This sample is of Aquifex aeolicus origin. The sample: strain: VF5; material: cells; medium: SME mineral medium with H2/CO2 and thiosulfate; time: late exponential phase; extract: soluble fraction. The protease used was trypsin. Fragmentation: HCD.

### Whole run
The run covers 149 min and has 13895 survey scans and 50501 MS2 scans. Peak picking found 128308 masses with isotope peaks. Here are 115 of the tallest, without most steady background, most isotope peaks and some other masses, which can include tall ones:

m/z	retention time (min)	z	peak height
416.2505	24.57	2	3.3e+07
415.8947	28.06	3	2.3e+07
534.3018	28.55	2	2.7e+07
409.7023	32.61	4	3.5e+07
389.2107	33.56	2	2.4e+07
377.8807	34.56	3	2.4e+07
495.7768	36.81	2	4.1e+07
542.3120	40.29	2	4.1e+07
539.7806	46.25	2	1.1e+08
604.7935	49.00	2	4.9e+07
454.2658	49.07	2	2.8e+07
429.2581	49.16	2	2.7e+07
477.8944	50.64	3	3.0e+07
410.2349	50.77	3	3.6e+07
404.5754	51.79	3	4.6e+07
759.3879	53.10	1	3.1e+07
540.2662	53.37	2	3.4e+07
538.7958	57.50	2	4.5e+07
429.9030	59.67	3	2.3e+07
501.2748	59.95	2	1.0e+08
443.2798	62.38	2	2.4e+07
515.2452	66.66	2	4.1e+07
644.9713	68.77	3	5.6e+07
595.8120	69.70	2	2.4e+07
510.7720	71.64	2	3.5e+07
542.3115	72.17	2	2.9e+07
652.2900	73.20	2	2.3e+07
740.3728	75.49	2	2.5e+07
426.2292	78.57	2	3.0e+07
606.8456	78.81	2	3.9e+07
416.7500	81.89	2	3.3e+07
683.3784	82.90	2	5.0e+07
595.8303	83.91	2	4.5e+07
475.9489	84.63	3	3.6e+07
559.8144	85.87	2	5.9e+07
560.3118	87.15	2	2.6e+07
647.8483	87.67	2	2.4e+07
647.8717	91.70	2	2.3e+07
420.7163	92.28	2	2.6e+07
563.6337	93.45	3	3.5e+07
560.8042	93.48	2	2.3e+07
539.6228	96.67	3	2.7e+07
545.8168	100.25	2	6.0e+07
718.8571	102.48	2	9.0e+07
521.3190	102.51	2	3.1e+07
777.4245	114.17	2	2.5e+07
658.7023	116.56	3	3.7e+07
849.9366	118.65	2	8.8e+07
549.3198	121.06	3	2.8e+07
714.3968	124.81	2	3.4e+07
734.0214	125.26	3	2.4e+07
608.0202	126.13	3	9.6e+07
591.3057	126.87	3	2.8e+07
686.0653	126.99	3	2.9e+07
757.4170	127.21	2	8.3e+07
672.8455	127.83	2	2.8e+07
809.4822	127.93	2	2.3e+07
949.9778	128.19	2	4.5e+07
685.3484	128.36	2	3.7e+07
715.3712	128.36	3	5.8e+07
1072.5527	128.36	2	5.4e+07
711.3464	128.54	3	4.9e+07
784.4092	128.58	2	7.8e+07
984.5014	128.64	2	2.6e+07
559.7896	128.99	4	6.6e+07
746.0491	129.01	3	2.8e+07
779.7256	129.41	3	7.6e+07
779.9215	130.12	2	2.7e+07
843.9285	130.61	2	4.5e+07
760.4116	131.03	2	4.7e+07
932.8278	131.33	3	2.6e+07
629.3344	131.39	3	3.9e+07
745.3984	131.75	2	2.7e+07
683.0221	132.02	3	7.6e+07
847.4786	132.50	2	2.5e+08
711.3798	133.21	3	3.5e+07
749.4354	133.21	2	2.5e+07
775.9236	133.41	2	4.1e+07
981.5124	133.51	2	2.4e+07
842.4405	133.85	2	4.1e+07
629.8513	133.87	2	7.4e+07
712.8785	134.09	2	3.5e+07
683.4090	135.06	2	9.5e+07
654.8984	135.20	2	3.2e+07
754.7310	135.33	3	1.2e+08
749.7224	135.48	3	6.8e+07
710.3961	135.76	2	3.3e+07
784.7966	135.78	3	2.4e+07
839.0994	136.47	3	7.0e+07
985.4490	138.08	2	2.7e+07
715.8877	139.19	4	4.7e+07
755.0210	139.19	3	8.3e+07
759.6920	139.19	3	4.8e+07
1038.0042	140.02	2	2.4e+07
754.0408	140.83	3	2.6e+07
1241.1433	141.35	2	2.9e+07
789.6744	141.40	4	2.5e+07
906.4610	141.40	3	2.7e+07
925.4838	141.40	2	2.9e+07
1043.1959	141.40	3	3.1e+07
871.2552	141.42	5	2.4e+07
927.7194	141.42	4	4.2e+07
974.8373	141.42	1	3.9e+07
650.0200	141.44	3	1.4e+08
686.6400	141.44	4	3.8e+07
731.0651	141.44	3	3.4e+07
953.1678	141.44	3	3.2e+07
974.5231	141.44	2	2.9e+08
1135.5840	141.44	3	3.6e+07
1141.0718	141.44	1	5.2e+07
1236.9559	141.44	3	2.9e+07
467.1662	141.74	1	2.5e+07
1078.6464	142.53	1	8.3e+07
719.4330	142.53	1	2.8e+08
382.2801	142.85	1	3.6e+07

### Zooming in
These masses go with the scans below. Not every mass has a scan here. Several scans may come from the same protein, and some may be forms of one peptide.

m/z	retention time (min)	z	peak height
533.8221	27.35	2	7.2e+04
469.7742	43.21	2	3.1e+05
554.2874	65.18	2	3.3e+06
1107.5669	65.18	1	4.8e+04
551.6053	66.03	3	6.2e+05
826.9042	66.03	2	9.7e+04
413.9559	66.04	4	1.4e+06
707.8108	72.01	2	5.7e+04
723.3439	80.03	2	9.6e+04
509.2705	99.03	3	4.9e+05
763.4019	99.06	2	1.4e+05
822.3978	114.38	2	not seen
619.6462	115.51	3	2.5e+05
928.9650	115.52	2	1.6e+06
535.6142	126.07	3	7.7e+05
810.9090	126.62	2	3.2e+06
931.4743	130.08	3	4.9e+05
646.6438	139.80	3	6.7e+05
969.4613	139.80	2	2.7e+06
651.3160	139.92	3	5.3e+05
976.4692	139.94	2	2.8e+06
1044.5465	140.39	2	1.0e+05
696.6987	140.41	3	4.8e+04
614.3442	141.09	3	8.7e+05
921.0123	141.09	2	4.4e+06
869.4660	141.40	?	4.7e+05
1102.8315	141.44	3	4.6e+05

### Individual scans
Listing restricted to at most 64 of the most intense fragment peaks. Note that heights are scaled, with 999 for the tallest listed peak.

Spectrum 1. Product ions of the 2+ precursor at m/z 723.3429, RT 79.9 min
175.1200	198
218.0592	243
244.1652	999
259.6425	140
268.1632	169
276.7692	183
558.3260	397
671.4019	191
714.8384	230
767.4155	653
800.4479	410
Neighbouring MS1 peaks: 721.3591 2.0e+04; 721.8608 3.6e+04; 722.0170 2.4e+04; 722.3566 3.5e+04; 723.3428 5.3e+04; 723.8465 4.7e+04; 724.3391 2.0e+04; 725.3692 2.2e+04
Peak identities: 244.17 (y2 +PK), 558.33 (y5 +SQV), 671.40 (y6 +I), 800.45 (y7 +E), 218.06 (b2 +GC[Carbamidomethyl]), 714.84 (precursor-NH3++)
Best hit: GC[Carbamidomethyl]QNWEISQVPK
Assignment confidence: 0.85
Lower-ranked matches: none of these (0.15)
From: Uncharacterized protein (aq_1861, O67713)

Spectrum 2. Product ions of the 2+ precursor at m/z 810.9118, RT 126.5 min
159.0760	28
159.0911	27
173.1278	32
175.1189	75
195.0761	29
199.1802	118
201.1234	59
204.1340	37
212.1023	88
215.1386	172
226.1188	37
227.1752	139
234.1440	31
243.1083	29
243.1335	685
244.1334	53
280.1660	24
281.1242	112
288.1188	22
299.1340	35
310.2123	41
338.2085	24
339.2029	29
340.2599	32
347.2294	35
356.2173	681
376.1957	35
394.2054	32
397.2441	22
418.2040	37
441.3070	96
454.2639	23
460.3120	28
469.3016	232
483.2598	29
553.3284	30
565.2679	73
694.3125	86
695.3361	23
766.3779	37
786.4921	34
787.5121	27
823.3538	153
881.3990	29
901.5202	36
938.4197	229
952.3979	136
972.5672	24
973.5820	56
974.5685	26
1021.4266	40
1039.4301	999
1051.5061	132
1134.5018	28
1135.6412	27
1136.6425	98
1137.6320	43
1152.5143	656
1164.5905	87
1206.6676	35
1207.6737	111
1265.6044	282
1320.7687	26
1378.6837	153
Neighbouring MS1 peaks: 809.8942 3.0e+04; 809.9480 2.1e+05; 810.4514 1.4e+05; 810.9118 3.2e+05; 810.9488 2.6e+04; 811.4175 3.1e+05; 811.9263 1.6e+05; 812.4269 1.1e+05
Peak identities: 175.12 (y1 +R), 418.20 (y3 +NE), 565.27 (y4 +F), 694.31 (y5 +E), 823.35 (y6 +E), 952.40 (y7 +E), 1039.43 (y8 +S), 1152.51 (y9 +I), 1265.60 (y10 +L), 1378.68 (y11 +L), 243.13 (b2 +IE), 356.22 (b3 +L), 469.30 (b4 +L), 1021.43 (y8-H2O), 1134.50 (y9-H2O), 338.21 (b3-H2O), 215.14 (a2), 441.31 (a4), 173.13 (internal IS-CO), 199.18 (internal LL-CO), 201.12 (internal IS), 227.18 (internal LL), 340.26 (internal LLI)
Best hit: IELLISEEEFNER
Assignment confidence: 0.99
Lower-ranked matches: none
From: Dihydroxy-acid dehydratase (ilvD, O67009)
Apparently also in the isolation window: NPSIAYADGGLVILSK, charge 2, m/z 809.45; its peaks: 212.10 (b2), 234.14 (y2), 299.13 (b3), 347.23 (y3), 460.31 (y4), 972.57 (y10), 1135.64 (y11), 1206.67 (y12)

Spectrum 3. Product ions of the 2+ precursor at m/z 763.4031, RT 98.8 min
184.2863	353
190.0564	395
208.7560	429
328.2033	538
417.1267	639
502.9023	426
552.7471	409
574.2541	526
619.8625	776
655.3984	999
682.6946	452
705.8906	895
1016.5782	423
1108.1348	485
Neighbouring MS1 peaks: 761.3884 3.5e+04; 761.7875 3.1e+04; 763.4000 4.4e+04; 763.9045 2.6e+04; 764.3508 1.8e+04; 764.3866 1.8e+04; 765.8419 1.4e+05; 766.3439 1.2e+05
Peak identities: 655.40 (y5), 619.86 (y10++), 705.89 (y12++ +GD), 417.13 (b4)
Best hit: DGDEILIDIPNRR
Assignment confidence: 0.90
Lower-ranked matches: none
From: Dihydroxy-acid dehydratase (ilvD, O67009)

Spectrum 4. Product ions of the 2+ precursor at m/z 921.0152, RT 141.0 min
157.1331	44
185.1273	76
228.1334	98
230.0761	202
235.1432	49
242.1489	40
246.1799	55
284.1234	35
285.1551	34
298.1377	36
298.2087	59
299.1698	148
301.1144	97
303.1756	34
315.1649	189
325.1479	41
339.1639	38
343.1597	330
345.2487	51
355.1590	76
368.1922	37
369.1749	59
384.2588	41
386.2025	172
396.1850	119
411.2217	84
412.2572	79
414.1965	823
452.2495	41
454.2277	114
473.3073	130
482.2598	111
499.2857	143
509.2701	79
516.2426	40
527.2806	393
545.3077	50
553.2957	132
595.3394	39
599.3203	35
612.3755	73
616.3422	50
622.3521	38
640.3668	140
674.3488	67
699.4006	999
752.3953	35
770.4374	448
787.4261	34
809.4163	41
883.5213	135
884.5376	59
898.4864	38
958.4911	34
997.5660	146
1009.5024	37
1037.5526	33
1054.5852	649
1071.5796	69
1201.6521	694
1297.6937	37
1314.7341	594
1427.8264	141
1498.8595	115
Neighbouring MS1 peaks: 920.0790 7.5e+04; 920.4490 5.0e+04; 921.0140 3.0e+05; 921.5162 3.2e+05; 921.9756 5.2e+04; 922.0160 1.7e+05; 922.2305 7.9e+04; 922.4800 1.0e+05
Peak identities: 246.18 (y2 +VK), 345.25 (y3 +V), 473.31 (y5 +GA), 699.40 (y7 +PE), 770.44 (y8 +A), 883.52 (y9 +L), 997.57 (y10 +N), 499.29 (y10++), 1054.59 (y11 +G), 1201.65 (y12 +F), 1314.73 (y13 +L), 1427.83 (y14 +I), 1498.86 (y15 +A), 230.08 (b3 +DGG), 343.16 (b4 +I), 414.20 (b5 +A), 527.28 (b6 +I), 640.37 (b7 +L), 787.43 (b8 +F), 958.49 (b10 +GN), 1071.58 (b11 +L), 1037.55 (y11-NH3), 325.15 (b4-H2O), 396.19 (b5-H2O), 509.27 (b6-H2O), 622.35 (b7-H2O), 315.16 (a4), 386.20 (a5), 157.13 (internal IA-CO), 185.13 (internal IA), 228.13 (internal NL), 242.15 (internal GIA), 284.12 (internal PEG), 285.16 (internal GNL), 298.14 (internal APE), 298.21 (internal IAI), 299.17 (internal NLA), 355.16 (internal APEG), 411.22 (internal LAPE), 454.23 (internal PEGAV), 553.30 (internal PEGAVV)
Best hit: DGGIAILFGNLAPEGAVVK
Assignment confidence: 0.99
Lower-ranked matches: none
From: Dihydroxy-acid dehydratase (ilvD, O67009)

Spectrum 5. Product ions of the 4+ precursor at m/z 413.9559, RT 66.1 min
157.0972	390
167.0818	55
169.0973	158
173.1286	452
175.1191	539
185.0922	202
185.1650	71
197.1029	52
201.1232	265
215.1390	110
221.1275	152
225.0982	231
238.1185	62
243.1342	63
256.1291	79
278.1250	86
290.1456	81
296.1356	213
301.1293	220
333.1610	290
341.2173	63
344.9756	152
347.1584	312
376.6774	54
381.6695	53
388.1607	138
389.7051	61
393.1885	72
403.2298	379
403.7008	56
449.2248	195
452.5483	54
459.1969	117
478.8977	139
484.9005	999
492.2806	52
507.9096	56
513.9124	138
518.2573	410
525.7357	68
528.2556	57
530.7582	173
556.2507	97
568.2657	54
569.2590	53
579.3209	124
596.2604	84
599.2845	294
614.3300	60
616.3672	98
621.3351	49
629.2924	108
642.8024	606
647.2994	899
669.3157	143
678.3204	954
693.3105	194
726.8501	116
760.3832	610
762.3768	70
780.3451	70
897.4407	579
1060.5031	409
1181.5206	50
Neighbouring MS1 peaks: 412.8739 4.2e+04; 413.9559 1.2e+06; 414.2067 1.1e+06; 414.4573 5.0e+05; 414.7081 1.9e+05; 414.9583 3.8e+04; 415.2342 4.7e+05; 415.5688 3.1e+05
Peak identities: 175.12 (y1 +R), 290.15 (y2 +D), 403.23 (y3 +L), 518.26 (y4 +D), 647.30 (y5 +E), 760.38 (y6 +I), 897.44 (y7 +H), 449.22 (y7++), 1060.50 (y8 +Y), 530.76 (y8++), 599.28 (y9++ +H), 642.80 (y10++ +S), 678.32 (y11++ +A), 452.55 (y11+++), 726.85 (y12++ +P), 484.90 (y12+++), 513.91 (y13+++ +S), 201.12 (b2 +IS), 629.29 (y5-H2O), 669.32 (y11-H2O++), 173.13 (a2), 157.10 (internal SP-CO), 167.08 (internal SP-H2O), 169.10 (internal PA), 185.09 (internal SP), 197.10 (internal SH-CO), 215.14 (internal IE-CO), 225.10 (internal SH), 238.12 (internal SPA-H2O), 243.13 (internal IE), 256.13 (internal SPA), 278.13 (internal ASH-H2O), 296.14 (internal ASH), 301.13 (internal HY), 388.16 (internal SHY), 393.19 (internal PASH), 459.20 (internal ASHY), 556.25 (internal PASHY), 693.31 (internal PASHYH)
Best hit: ISPASHYHIEDLDR
Assignment confidence: 0.99
Lower-ranked matches: none
From: Dihydroxy-acid dehydratase (ilvD, O67009)

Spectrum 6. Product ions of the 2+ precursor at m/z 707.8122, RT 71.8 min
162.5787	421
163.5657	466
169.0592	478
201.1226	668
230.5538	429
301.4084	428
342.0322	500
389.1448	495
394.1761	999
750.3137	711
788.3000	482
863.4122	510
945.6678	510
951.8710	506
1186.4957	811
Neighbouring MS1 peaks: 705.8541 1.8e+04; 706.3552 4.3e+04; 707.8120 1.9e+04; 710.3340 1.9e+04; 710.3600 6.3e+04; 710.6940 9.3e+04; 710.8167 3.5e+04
Peak identities: 394.18 (y3 +SC[Carbamidomethyl]K), 750.31 (y6 +C[Carbamidomethyl]PV), 863.41 (y7 +L), 1186.50 (y9 +C[Carbamidomethyl]Y), 389.14 (b3 +VEC[Carbamidomethyl]), 201.12 (a2)
Best hit: VEC[Carbamidomethyl]YLC[Carbamidomethyl]PVSC[Carbamidomethyl]K
Assignment confidence: 0.99
Lower-ranked matches: none
From: Uncharacterized protein (aq_1861, O67713)

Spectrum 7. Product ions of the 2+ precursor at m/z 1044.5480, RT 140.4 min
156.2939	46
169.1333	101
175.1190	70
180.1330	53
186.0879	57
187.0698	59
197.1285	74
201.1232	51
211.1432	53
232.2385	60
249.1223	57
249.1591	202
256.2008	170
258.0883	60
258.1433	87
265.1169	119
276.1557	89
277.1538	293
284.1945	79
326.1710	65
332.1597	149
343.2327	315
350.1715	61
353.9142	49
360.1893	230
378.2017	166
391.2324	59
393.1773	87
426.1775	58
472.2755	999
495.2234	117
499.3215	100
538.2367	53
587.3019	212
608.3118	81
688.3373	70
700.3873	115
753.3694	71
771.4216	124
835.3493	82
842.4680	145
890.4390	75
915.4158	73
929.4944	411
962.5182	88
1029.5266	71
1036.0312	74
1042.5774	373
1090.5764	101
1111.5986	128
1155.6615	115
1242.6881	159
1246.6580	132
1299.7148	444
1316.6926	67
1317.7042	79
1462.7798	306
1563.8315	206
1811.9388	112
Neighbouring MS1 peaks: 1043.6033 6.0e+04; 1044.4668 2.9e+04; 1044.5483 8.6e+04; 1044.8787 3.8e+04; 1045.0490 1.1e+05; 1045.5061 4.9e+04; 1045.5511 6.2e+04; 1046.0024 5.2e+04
Peak identities: 276.16 (y2 +EK), 472.28 (y4 +PV), 587.30 (y5 +D), 700.39 (y6 +I), 771.42 (y7 +A), 842.47 (y8 +A), 929.49 (y9 +S), 1042.58 (y10 +I), 1155.66 (y11 +L), 1242.69 (y12 +S), 1299.71 (y13 +G), 1462.78 (y14 +Y), 1563.83 (y15 +T), 1811.94 (y17 +TF), 277.15 (b2 +LY), 378.20 (b3 +T), 258.14 (y2-H2O), 360.19 (b3-H2O), 608.31 (b5-H2O), 915.42 (b8-H2O), 249.16 (a2), 1036.03 (precursor-NH3++), 169.13 (internal PV-CO), 197.13 (internal PV), 201.12 (internal SL), 249.12 (internal TF), 265.12 (internal YT), 326.17 (internal IDP), 332.16 (internal TFT-H2O), 350.17 (internal TFT)
Best hit: LYTFTYGSLISAAIDPVEK
Assignment confidence: 0.99
Lower-ranked matches: none
From: Uncharacterized protein (aq_1861, O67713)

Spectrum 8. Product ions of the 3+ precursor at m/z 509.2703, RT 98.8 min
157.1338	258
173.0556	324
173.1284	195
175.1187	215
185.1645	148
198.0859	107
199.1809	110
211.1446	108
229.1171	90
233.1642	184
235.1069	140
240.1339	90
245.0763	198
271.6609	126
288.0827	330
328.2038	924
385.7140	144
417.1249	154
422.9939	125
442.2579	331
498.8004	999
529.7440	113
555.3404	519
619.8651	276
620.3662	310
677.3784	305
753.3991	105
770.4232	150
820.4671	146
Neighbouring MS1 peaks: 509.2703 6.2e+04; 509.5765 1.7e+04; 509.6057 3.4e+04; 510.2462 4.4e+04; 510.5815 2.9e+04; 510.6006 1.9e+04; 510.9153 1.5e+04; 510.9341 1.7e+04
Peak identities: 175.12 (y1 +R), 271.66 (y4++ +PNR), 328.20 (y5++ +I), 770.42 (y6 +D), 385.71 (y6++), 442.26 (y7++ +I), 498.80 (y8++ +L), 555.34 (y9++ +I), 619.87 (y10++ +E), 677.38 (y11++ +D), 173.06 (b2 +DG), 288.08 (b3 +D), 417.12 (b4 +E), 753.40 (y6-NH3), 211.14 (internal IP), 229.12 (internal ID), 245.08 (internal DE), 620.37 (y10++ iso1)
Best hit: DGDEILIDIPNRR
Assignment confidence: 0.99
Lower-ranked matches: none
From: Dihydroxy-acid dehydratase (ilvD, O67009)

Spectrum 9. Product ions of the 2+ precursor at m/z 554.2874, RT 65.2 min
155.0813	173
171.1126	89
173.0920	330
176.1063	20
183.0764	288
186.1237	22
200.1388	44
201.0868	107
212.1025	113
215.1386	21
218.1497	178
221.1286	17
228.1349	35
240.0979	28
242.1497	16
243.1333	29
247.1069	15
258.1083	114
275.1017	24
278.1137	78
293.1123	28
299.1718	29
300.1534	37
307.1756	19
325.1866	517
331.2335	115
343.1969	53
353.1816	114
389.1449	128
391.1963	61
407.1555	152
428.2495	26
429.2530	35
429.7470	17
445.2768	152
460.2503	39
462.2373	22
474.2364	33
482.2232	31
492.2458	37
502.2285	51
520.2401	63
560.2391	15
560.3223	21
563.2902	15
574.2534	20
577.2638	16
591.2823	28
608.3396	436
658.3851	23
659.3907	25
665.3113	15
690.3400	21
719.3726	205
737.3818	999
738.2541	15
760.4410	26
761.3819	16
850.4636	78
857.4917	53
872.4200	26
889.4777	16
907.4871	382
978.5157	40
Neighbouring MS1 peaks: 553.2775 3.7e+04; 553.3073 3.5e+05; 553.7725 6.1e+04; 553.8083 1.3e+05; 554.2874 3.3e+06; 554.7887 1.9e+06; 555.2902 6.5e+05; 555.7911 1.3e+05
Peak identities: 218.15 (y2 +AK), 331.23 (y3 +L), 445.28 (y4 +N), 608.34 (y5 +Y), 737.38 (y6 +E), 850.46 (y7 +I), 907.49 (y8 +G), 978.52 (y9 +A), 201.09 (b2 +EA), 258.11 (b3 +G), 200.14 (y2-H2O), 428.25 (y4-NH3), 719.37 (y6-H2O), 889.48 (y8-H2O), 183.08 (b2-H2O), 240.10 (b3-H2O), 353.18 (b4-H2O), 482.22 (b5-H2O), 872.42 (b8-H2O), 173.09 (a2), 171.11 (internal GI), 215.14 (internal IE-CO), 228.13 (internal NL), 242.15 (internal AGI), 243.13 (internal IE), 275.10 (internal EY-H2O), 278.11 (internal YN), 293.11 (internal EY), 299.17 (internal NLA), 300.15 (internal GIE), 389.14 (internal EYN-H2O), 391.20 (internal YNL), 407.16 (internal EYN), 462.24 (internal YNLA), 520.24 (internal IEYN)
Best hit: EAGIEYNLAK
Assignment confidence: 0.99
Lower-ranked matches: none
From: Dihydroxy-acid dehydratase (ilvD, O67009)

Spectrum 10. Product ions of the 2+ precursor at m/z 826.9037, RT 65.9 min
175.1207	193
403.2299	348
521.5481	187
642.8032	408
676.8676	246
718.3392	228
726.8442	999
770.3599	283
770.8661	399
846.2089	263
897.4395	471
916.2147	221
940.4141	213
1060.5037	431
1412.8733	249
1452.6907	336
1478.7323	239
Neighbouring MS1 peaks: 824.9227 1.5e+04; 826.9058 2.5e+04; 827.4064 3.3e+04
Same neutral mass as scan 5, at another charge and at about the same time. The peaks in common include scan 5's y1, y3, y7, y8, y10++ and y12++.
Peak identities: 175.12 (y1 +R), 403.23 (y3 +LD), 897.44 (y7), 1060.50 (y8 +Y), 642.80 (y10++ +SH), 1452.69 (y12 +PA), 726.84 (y12++), 770.36 (y13++ +S), 718.34 (y12-NH3++), 770.87 (y13++ iso1)
Best hit: ISPASHYHIEDLDR
Assignment confidence: 0.99
Lower-ranked matches: none
From: Dihydroxy-acid dehydratase (ilvD, O67009)

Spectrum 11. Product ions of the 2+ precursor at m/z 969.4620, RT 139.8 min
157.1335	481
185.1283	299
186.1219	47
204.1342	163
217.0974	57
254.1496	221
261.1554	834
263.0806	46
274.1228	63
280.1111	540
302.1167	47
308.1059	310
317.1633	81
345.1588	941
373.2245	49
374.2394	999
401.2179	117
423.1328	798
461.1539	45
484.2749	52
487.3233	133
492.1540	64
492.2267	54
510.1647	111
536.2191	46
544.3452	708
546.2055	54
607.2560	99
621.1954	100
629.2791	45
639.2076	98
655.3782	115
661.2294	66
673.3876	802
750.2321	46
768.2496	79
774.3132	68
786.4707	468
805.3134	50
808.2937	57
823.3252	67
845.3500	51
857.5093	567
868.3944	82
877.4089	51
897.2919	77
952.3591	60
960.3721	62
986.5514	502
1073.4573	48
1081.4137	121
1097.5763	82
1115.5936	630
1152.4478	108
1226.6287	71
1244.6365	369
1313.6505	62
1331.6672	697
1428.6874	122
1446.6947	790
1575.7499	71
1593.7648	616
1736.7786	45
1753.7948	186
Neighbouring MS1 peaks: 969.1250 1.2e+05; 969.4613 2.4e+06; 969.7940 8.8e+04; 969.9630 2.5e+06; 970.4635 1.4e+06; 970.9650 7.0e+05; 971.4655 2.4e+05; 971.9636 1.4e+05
Peak identities: 204.13 (y2 +GK), 261.16 (y3 +G), 374.24 (y4 +L), 487.32 (y5 +I), 544.35 (y6 +G), 673.39 (y7 +E), 786.47 (y8 +I), 857.51 (y9 +A), 986.55 (y10 +E), 1115.59 (y11 +E), 1244.64 (y12 +E), 1331.67 (y13 +S), 1446.69 (y14 +D), 1593.76 (y15 +F), 1753.79 (y16 +C[Carbamidomethyl]), 877.41 (y16++), 185.13 (b2 +AI), 345.16 (b3 +C[Carbamidomethyl]), 492.23 (b4 +F), 607.26 (b5 +D), 823.33 (b7 +SE), 1081.41 (b9 +EE), 1152.45 (b10 +A), 186.12 (y2-H2O), 655.38 (y7-H2O), 1097.58 (y11-H2O), 1226.63 (y12-H2O), 1313.65 (y13-H2O), 1428.69 (y14-H2O), 1575.75 (y15-H2O), 1736.78 (y16-NH3), 868.39 (y16-H2O++), 805.31 (b7-H2O), 157.13 (a2), 317.16 (a3), 274.12 (internal IC[Carbamidomethyl]), 280.11 (internal C[Carbamidomethyl]F-CO), 308.11 (internal C[Carbamidomethyl]F), 423.13 (internal C[Carbamidomethyl]FD), 461.15 (internal DSEE), 510.16 (internal C[Carbamidomethyl]FDS), 536.22 (internal IC[Carbamidomethyl]FD)
Best hit: AIC[Carbamidomethyl]FDSEEEAIEGILGGK
Assignment confidence: 0.99
Lower-ranked matches: none
From: Dihydroxy-acid dehydratase (ilvD, O67009)

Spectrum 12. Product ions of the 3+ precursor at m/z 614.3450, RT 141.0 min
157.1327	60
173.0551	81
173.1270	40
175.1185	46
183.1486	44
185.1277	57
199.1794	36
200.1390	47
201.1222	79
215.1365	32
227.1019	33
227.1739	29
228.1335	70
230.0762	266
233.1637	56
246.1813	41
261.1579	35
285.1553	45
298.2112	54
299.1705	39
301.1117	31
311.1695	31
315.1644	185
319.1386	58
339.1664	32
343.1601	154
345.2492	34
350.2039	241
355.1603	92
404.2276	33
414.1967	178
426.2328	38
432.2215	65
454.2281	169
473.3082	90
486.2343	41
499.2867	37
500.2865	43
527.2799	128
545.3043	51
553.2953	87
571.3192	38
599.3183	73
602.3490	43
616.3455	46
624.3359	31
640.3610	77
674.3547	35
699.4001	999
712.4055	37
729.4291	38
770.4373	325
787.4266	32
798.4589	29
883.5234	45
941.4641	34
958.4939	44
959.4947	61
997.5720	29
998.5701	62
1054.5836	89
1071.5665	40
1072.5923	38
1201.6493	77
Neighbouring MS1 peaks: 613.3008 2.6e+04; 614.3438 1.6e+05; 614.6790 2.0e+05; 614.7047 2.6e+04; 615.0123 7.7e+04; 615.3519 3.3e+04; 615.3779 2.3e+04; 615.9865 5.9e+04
Same neutral mass as scan 4, at another charge and at about the same time. The peaks in common include scan 4's y5, y7, y8, y9, y10, y10++, y11 and y12.
Peak identities: 246.18 (y2 +VK), 345.25 (y3 +V), 173.13 (y3++), 473.31 (y5 +GA), 602.35 (y6 +E), 699.40 (y7 +P), 350.20 (y7++), 770.44 (y8 +A), 883.52 (y9 +L), 997.57 (y10 +N), 499.29 (y10++), 1054.58 (y11 +G), 1201.65 (y12 +F), 173.06 (b2 +DG), 230.08 (b3 +G), 343.16 (b4 +I), 414.20 (b5 +A), 527.28 (b6 +I), 640.36 (b7 +L), 787.43 (b8 +F), 958.49 (b10 +GN), 1071.57 (b11 +L), 941.46 (b10-NH3), 315.16 (a4), 157.13 (internal IA-CO), 185.13 (internal IA), 199.18 (internal IL-CO), 200.14 (internal NL-CO), 227.10 (internal PE), 227.17 (internal IL), 228.13 (internal NL), 233.16 (internal LF-CO), 261.16 (internal LF), 285.16 (internal GNL), 298.21 (internal IAI), 299.17 (internal NLA), 319.14 (internal FGN), 355.16 (internal APEG), 432.22 (internal LFGN), 454.23 (internal PEGAV), 553.30 (internal PEGAVV)
Best hit: DGGIAILFGNLAPEGAVVK
Assignment confidence: 0.99
Lower-ranked matches: none
From: Dihydroxy-acid dehydratase (ilvD, O67009)

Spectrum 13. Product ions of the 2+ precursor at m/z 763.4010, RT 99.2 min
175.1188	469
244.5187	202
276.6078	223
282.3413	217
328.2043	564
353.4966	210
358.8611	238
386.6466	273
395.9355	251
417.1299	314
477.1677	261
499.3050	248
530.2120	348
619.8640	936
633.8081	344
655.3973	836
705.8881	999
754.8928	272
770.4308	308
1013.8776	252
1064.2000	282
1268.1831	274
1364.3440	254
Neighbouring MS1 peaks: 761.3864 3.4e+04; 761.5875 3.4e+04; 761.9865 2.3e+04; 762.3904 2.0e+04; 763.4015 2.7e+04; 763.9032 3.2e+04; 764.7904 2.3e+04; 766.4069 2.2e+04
The same neutral mass as scan 8, in a different charge state and at about the same time. Shared peaks include scan 8's b4, y1, y6 and y10++.
Peak identities: 175.12 (y1 +R), 655.40 (y5), 770.43 (y6 +D), 619.86 (y10++), 705.89 (y12++ +GD), 417.13 (b4), 530.21 (b5 +I), 754.89 (precursor-NH3++)
Best hit: DGDEILIDIPNRR
Assignment confidence: 0.99
Lower-ranked matches: none
From: Dihydroxy-acid dehydratase (ilvD, O67009)

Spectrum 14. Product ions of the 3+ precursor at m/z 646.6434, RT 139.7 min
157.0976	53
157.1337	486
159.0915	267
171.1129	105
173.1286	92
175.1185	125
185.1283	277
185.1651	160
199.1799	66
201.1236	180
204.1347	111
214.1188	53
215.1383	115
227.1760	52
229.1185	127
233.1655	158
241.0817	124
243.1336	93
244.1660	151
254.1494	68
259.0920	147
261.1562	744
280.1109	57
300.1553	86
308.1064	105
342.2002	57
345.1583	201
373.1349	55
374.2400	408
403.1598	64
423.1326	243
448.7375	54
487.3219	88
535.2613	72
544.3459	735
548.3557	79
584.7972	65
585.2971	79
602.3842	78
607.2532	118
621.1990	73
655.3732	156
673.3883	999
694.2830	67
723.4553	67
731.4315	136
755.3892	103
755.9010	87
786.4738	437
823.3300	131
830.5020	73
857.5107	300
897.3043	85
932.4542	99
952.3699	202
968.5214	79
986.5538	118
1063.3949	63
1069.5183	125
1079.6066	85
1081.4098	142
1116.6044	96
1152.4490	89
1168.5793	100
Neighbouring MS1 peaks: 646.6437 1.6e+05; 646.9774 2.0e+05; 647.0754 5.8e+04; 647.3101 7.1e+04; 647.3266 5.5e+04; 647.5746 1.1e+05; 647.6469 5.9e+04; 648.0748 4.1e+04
Same neutral mass as scan 11, in a different charge state and at about the same time. Shared peaks include scan 11's y3, y4, y5, y6, y7, y8, y9 and y10.
Peak identities: 204.13 (y2 +GK), 261.16 (y3 +G), 374.24 (y4 +L), 487.32 (y5 +I), 244.17 (y5++), 544.35 (y6 +G), 673.39 (y7 +E), 786.47 (y8 +I), 857.51 (y9 +A), 986.55 (y10 +E), 185.13 (b2 +AI), 345.16 (b3 +C[Carbamidomethyl]), 607.25 (b5 +FD), 694.28 (b6 +S), 823.33 (b7 +E), 952.37 (b8 +E), 1081.41 (b9 +E), 1152.45 (b10 +A), 655.37 (y7-H2O), 1063.39 (b9-H2O), 157.13 (a2), 171.11 (internal GI), 199.18 (internal IL-CO), 215.14 (internal IE-CO), 227.18 (internal IL), 241.08 (internal EE-H2O), 243.13 (internal IE), 259.09 (internal EE), 280.11 (internal C[Carbamidomethyl]F-CO), 300.16 (internal IEG), 308.11 (internal C[Carbamidomethyl]F), 423.13 (internal C[Carbamidomethyl]FD)
Best hit: AIC[Carbamidomethyl]FDSEEEAIEGILGGK
Assignment confidence: 0.99
Lower-ranked matches: none
From: Dihydroxy-acid dehydratase (ilvD, O67009)

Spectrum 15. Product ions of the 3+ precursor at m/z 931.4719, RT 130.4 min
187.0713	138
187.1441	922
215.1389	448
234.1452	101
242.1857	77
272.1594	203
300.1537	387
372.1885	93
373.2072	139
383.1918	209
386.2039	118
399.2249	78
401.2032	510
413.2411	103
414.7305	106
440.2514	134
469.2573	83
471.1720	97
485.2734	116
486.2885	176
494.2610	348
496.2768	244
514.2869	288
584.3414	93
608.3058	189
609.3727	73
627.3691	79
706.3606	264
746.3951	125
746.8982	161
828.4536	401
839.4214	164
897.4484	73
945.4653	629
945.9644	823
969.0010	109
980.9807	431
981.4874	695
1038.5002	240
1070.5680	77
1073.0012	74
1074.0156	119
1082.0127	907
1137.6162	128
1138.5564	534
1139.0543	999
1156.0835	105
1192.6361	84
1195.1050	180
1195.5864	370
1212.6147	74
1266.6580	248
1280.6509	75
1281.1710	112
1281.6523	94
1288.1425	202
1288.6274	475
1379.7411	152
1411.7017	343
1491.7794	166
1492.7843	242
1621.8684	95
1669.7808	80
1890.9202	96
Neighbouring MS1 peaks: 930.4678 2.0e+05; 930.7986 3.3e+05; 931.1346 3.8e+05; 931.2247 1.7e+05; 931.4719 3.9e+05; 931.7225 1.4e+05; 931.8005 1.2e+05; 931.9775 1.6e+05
Peak identities: 234.15 (y2 +SK), 494.26 (y4 +PY), 608.31 (y5 +N), 1491.78 (y13), 746.40 (y13++), 839.42 (y15++ +AD), 945.47 (y17++ +PD), 980.98 (y18++ +A), 1038.50 (y19++ +D), 1082.01 (y20++ +S), 1138.56 (y21++ +I), 1195.11 (y22++ +I), 1288.14 (y24++ +GE), 215.14 (b2 +TI), 272.16 (b3 +G), 401.20 (b4 +E), 514.29 (b5 +I), 627.37 (b6 +I), 1073.00 (y20-H2O++), 383.19 (b4-H2O), 496.28 (b5-H2O), 187.14 (a2), 373.21 (a4), 486.29 (a5), 187.07 (internal GE), 300.15 (internal IGE), 413.24 (internal IGEI), 746.90 (y13++ iso1), 945.96 (y17++ iso1), 981.49 (y18++ iso1), 1139.05 (y21++ iso1), 1492.78 (y13 iso1)
Best hit: TIGEIISDAPDADGEVVRTIENPYSK with an M+3 precursor
Assignment confidence: 0.99
Lower-ranked matches: none
From: Dihydroxy-acid dehydratase (ilvD, O67009)

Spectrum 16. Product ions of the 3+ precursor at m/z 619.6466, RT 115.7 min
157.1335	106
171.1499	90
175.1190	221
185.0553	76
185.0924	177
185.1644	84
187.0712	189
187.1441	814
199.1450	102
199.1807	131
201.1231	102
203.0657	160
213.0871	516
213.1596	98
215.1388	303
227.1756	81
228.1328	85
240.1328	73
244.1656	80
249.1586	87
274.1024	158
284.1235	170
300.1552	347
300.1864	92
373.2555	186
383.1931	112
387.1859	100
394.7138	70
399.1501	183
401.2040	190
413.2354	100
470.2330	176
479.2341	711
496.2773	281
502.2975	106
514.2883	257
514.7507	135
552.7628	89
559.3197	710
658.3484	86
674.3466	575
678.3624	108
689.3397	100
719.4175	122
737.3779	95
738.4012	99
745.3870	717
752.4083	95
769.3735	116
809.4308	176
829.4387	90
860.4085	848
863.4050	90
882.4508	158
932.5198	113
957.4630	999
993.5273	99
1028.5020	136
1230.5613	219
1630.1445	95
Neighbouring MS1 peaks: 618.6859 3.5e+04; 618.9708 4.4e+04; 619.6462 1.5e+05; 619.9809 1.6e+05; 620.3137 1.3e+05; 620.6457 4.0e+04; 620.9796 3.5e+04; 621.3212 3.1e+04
Peak identities: 175.12 (y1 +R), 373.26 (y3 +VV), 502.30 (y4 +E), 559.32 (y5 +G), 674.35 (y6 +D), 745.39 (y7 +A), 860.41 (y8 +D), 957.46 (y9 +P), 479.23 (y9++), 1028.50 (y10 +A), 514.75 (y10++), 1230.56 (y12 +SD), 215.14 (b2 +TI), 401.20 (b4 +GE), 514.29 (b5 +I), 829.44 (b8 +ISD), 470.23 (y9-H2O++), 383.19 (b4-H2O), 496.28 (b5-H2O), 882.45 (b9-H2O), 187.14 (a2), 244.17 (a3), 171.15 (internal VV-CO), 185.06 (internal SD-H2O), 185.09 (internal PD-CO), 187.07 (internal GE), 199.15 (internal VV), 199.18 (internal II-CO), 201.12 (internal IS), 203.07 (internal SD), 213.09 (internal PD), 227.18 (internal II), 274.10 (internal SDA), 284.12 (internal DAP), 300.16 (internal IGE), 387.19 (internal ISDA), 399.15 (internal DAPD)
Best hit: TIGEIISDAPDADGEVVR
Assignment confidence: 0.99
Lower-ranked matches: none
From: Dihydroxy-acid dehydratase (ilvD, O67009)

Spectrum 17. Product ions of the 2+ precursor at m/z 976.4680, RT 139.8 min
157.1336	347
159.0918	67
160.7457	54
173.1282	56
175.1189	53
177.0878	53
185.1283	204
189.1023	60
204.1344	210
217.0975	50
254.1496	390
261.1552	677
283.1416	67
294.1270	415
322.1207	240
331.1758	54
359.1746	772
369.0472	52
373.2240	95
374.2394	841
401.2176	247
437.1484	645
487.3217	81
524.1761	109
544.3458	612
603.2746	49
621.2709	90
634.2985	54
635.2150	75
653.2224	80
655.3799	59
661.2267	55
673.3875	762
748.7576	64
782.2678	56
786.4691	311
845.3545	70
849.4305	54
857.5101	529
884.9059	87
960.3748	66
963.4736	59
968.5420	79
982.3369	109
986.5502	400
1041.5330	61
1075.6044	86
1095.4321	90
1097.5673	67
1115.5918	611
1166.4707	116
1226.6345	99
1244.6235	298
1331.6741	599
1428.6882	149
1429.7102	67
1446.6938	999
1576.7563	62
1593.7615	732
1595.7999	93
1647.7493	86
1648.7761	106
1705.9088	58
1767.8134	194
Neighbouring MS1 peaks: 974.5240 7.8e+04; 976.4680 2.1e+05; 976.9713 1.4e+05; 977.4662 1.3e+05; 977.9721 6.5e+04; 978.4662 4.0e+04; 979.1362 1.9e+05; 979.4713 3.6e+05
Compared with scan 11, the neutral mass is about 14.01 Da heavier. Recurring here: that scan's y8, y9, y10, y11, y12, y13, y14 and y15. Moved by the same mass: that scan's b3 to 359.17, b5 to 621.27, b9 to 1095.43, b10 to 1166.47, y16 to 1767.81.
Peak identities: 204.13 (y2 +GK), 261.16 (y3 +G), 374.24 (y4 +L), 487.32 (y5 +I), 544.35 (y6 +G), 673.39 (y7 +E), 786.47 (y8 +I), 857.51 (y9 +A), 986.55 (y10 +E), 1115.59 (y11 +E), 1244.62 (y12 +E), 1331.67 (y13 +S), 1446.69 (y14 +D), 1593.76 (y15 +F), 1767.81 (y16 +C[Propionamide]), 185.13 (b2 +AI), 359.17 (b3 +C[Propionamide]), 621.27 (b5 +FD), 1095.43 (b9), 1166.47 (b10 +A), 655.38 (y7-H2O), 968.54 (y10-H2O), 1226.63 (y12-H2O), 1428.69 (y14-H2O), 157.13 (a2), 331.18 (a3), 294.13 (internal C[Propionamide]F-CO), 322.12 (internal C[Propionamide]F), 437.15 (internal C[Propionamide]FD)
Best hit: AIC[Propionamide]FDSEEEAIEGILGGK
Assignment confidence: 0.90
Lower-ranked matches: none
From: Dihydroxy-acid dehydratase (ilvD, O67009)

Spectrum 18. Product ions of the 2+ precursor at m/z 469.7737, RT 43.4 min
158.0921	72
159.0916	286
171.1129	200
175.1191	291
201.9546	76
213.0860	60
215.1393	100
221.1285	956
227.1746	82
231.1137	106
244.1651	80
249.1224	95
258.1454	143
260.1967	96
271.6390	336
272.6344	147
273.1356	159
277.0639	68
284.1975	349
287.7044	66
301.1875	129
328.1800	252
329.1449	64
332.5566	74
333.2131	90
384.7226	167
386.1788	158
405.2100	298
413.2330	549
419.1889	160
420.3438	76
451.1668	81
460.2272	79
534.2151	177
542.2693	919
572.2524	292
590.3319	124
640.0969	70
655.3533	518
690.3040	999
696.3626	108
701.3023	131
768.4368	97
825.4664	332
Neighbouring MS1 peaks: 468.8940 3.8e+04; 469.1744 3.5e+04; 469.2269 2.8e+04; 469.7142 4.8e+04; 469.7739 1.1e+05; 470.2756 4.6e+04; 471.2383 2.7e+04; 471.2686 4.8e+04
Peak identities: 175.12 (y1 +R), 405.21 (y3 +TE), 542.27 (y4 +H), 271.64 (y4++), 655.35 (y5 +L), 328.18 (y5++), 768.44 (y6 +L), 384.72 (y6++), 825.47 (y7 +G), 413.23 (y7++), 171.11 (b2 +LG), 284.20 (b3 +L), 158.09 (y1-NH3), 227.17 (internal LL)
Best hit: LGLLHTER
Assignment confidence: 0.99
Lower-ranked matches: none
From: Dihydroxy-acid dehydratase (ilvD, O67009)

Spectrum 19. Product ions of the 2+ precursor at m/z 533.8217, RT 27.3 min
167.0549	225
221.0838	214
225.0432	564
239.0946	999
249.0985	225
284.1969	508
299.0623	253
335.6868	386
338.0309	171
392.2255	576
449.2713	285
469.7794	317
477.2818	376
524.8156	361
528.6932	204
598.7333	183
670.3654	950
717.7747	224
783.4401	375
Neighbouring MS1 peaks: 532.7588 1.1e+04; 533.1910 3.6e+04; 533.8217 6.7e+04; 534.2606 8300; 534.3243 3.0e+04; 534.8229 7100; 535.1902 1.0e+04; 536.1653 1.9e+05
Relative to scan 18, this peptide measures about 128.10 Da heavier. Recurring here: scan 18's b3. Shifted by that mass, divided by the ion's charge: scan 18's y4 to 670.37 (y5 here), y4++ to 335.69 (y5++ here), y5 to 783.44 (y6 here), y5++ to 392.23 (y6++ here), y7++ to 477.28 (y8++ here).
Peak identities: 670.37 (y5), 335.69 (y5++), 783.44 (y6 +L), 392.23 (y6++), 477.28 (y8++ +GL), 284.20 (b3 +LGL), 524.82 (precursor-H2O++)
Best hit: LGLLHTERK
Assignment confidence: 0.90
Lower-ranked matches: none
From: Dihydroxy-acid dehydratase (ilvD, O67009)

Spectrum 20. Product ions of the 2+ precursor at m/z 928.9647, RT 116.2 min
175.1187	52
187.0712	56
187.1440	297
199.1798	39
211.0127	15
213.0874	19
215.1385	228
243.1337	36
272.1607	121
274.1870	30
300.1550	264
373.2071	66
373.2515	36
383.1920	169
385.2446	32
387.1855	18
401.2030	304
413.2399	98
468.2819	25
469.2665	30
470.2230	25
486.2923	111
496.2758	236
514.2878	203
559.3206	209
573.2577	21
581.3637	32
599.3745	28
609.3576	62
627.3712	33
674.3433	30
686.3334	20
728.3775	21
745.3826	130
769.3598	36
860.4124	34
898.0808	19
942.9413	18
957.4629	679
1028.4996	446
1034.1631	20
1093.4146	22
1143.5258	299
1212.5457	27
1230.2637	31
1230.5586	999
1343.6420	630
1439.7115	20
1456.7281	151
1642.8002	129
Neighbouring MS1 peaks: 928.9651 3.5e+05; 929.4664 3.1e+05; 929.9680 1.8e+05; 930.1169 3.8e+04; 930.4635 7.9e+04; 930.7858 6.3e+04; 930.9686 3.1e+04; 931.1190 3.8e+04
Same neutral mass as scan 16, at another charge and at about the same time. Recurring here: scan 16's y3, y5, y6, y7, y8, y9, y10 and y12.
Peak identities: 175.12 (y1 +R), 274.19 (y2 +V), 373.25 (y3 +V), 559.32 (y5 +GE), 674.34 (y6 +D), 745.38 (y7 +A), 860.41 (y8 +D), 957.46 (y9 +P), 1028.50 (y10 +A), 1143.53 (y11 +D), 1230.56 (y12 +S), 1343.64 (y13 +I), 1456.73 (y14 +I), 1642.80 (y16 +GE), 215.14 (b2 +TI), 272.16 (b3 +G), 401.20 (b4 +E), 514.29 (b5 +I), 627.37 (b6 +I), 1212.55 (y12-H2O), 1439.71 (y14-NH3), 383.19 (b4-H2O), 496.28 (b5-H2O), 609.36 (b6-H2O), 187.14 (a2), 373.21 (a4), 486.29 (a5), 599.37 (a6), 187.07 (internal GE), 213.09 (internal PD), 243.13 (internal EI), 300.16 (internal IGE), 387.19 (internal ISDA), 413.24 (internal IGEI)
Best hit: TIGEIISDAPDADGEVVR
Assignment confidence: 0.99
Lower-ranked matches: none
From: Dihydroxy-acid dehydratase (ilvD, O67009)

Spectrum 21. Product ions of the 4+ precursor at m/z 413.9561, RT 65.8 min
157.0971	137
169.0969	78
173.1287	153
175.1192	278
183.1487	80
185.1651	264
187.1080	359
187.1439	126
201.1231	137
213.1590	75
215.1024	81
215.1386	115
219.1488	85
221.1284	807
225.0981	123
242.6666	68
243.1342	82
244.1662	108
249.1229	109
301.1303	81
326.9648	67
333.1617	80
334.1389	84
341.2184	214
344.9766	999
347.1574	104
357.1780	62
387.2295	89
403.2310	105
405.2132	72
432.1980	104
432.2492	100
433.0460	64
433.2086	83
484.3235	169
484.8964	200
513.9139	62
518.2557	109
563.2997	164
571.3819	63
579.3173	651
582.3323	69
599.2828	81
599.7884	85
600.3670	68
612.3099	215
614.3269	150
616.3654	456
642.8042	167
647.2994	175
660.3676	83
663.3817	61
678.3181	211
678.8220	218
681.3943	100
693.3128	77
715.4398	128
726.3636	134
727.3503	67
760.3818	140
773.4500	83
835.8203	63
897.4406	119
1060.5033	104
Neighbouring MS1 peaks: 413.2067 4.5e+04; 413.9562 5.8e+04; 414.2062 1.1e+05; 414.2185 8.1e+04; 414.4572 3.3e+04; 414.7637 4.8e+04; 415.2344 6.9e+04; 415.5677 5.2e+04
The same precursor as scan 5 and at about the same time. The peaks in common include that scan's y6, y7, y8, y9++, y10++, y11++, y12+++ and y13+++.
Peak identities: 175.12 (y1 +R), 403.23 (y3 +LD), 518.26 (y4 +D), 647.30 (y5 +E), 760.38 (y6 +I), 897.44 (y7 +H), 1060.50 (y8 +Y), 599.28 (y9++ +H), 642.80 (y10++ +S), 678.32 (y11++ +A), 484.90 (y12+++ +P), 513.91 (y13+++ +S), 201.12 (b2 +IS), 173.13 (a2), 693.31 (internal PASHYH), 599.79 (y9++ iso1), 678.82 (y11++ iso1)
Best hit: ISPASHYHIEDLDR
Assignment confidence: 0.99
Lower-ranked matches: none
From: Dihydroxy-acid dehydratase (ilvD, O67009)

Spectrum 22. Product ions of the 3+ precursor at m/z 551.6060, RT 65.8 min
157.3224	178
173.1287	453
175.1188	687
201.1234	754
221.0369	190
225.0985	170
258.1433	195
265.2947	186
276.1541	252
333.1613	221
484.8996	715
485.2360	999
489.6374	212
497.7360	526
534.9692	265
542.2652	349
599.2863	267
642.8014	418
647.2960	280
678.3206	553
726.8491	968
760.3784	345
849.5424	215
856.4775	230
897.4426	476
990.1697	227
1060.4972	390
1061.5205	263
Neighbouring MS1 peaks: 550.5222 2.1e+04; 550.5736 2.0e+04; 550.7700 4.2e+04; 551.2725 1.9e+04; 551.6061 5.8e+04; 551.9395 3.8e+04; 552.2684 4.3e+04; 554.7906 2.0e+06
The same neutral mass as scan 21, at another charge and at about the same time. The peaks in common include that scan's y5, y6, y7, y8, y9++, y10++, y11++ and y12+++.
Peak identities: 175.12 (y1 +R), 647.30 (y5), 760.38 (y6 +I), 897.44 (y7 +H), 1060.50 (y8 +Y), 599.29 (y9++ +H), 642.80 (y10++ +S), 678.32 (y11++ +A), 726.85 (y12++ +P), 484.90 (y12+++), 201.12 (b2 +IS), 173.13 (a2), 225.10 (internal SH), 485.24 (y12+++ iso1)
Best hit: ISPASHYHIEDLDR
Assignment confidence: 0.99
Lower-ranked matches: none
From: Dihydroxy-acid dehydratase (ilvD, O67009)

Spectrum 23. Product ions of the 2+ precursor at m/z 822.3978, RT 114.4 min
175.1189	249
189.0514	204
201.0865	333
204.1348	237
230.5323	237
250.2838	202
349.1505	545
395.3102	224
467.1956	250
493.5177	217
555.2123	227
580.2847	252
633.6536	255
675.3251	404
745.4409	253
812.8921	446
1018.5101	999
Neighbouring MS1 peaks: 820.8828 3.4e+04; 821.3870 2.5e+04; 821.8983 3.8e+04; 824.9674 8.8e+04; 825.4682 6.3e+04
Peak identities: 204.13 (y2 +GK), 675.33 (y6), 1018.51 (y9 +TEI), 349.15 (b3 +QGY), 812.89 (precursor-H2O++)
Best hit: QGYYITEINLEDGK with an M+1 precursor
Assignment confidence: 0.55
Lower-ranked matches: none of these (0.45)
From: Uncharacterized protein (aq_1861, O67713), if the peptide is right

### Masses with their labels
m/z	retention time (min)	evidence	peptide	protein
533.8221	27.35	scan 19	LGLLHTERK	ilvD
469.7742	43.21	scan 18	LGLLHTER	ilvD
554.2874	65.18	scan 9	EAGIEYNLAK	ilvD
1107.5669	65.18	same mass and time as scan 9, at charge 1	EAGIEYNLAK	ilvD
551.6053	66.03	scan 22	ISPASHYHIEDLDR	ilvD
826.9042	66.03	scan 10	ISPASHYHIEDLDR	ilvD
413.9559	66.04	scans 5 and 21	ISPASHYHIEDLDR	ilvD
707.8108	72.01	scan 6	VEC[Carbamidomethyl]YLC[Carbamidomethyl]PVSC[Carbamidomethyl]K	Uncharacterized protein (O67713)
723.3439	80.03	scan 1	GC[Carbamidomethyl]QNWEISQVPK	Uncharacterized protein (O67713)
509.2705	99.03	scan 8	DGDEILIDIPNRR	ilvD
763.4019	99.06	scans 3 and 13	DGDEILIDIPNRR	ilvD
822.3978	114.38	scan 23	QGYYITEINLEDGK with an M+1 precursor (uncertain)	Uncharacterized protein (O67713), if the peptide is right
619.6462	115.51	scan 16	TIGEIISDAPDADGEVVR	ilvD
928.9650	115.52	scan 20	TIGEIISDAPDADGEVVR	ilvD
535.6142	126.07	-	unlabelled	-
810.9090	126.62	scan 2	IELLISEEEFNER	ilvD
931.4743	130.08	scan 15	TIGEIISDAPDADGEVVRTIENPYSK with an M+3 precursor	ilvD
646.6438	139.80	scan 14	AIC[Carbamidomethyl]FDSEEEAIEGILGGK	ilvD
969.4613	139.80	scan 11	AIC[Carbamidomethyl]FDSEEEAIEGILGGK	ilvD
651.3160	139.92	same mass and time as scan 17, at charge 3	AIC[Propionamide]FDSEEEAIEGILGGK	ilvD
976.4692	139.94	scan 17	AIC[Propionamide]FDSEEEAIEGILGGK	ilvD
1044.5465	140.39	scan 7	LYTFTYGSLISAAIDPVEK	Uncharacterized protein (O67713)
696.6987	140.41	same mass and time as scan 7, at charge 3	LYTFTYGSLISAAIDPVEK	Uncharacterized protein (O67713)
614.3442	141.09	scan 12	DGGIAILFGNLAPEGAVVK	ilvD
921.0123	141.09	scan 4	DGGIAILFGNLAPEGAVVK	ilvD
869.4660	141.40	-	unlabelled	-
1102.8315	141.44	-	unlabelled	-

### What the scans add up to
- Scans 1, 6 and 7: 3 peptides of Uncharacterized protein (aq_1861, O67713). These scans cover residues 16-26, 45-63 and 89-100 of its 342 residues. Scan 23 may belong here too.
- Scans 2, 3, 4, 5, 8, 9, 10, 11, 12, 13, 14, 15, 16, 17, 18, 19, 20, 21 and 22: 10 peptides of Dihydroxy-acid dehydratase (ilvD, O67009). These scans cover residues 282-291, 305-318, 332-340, 346-390, 405-422 and 496-521 of its 555 residues.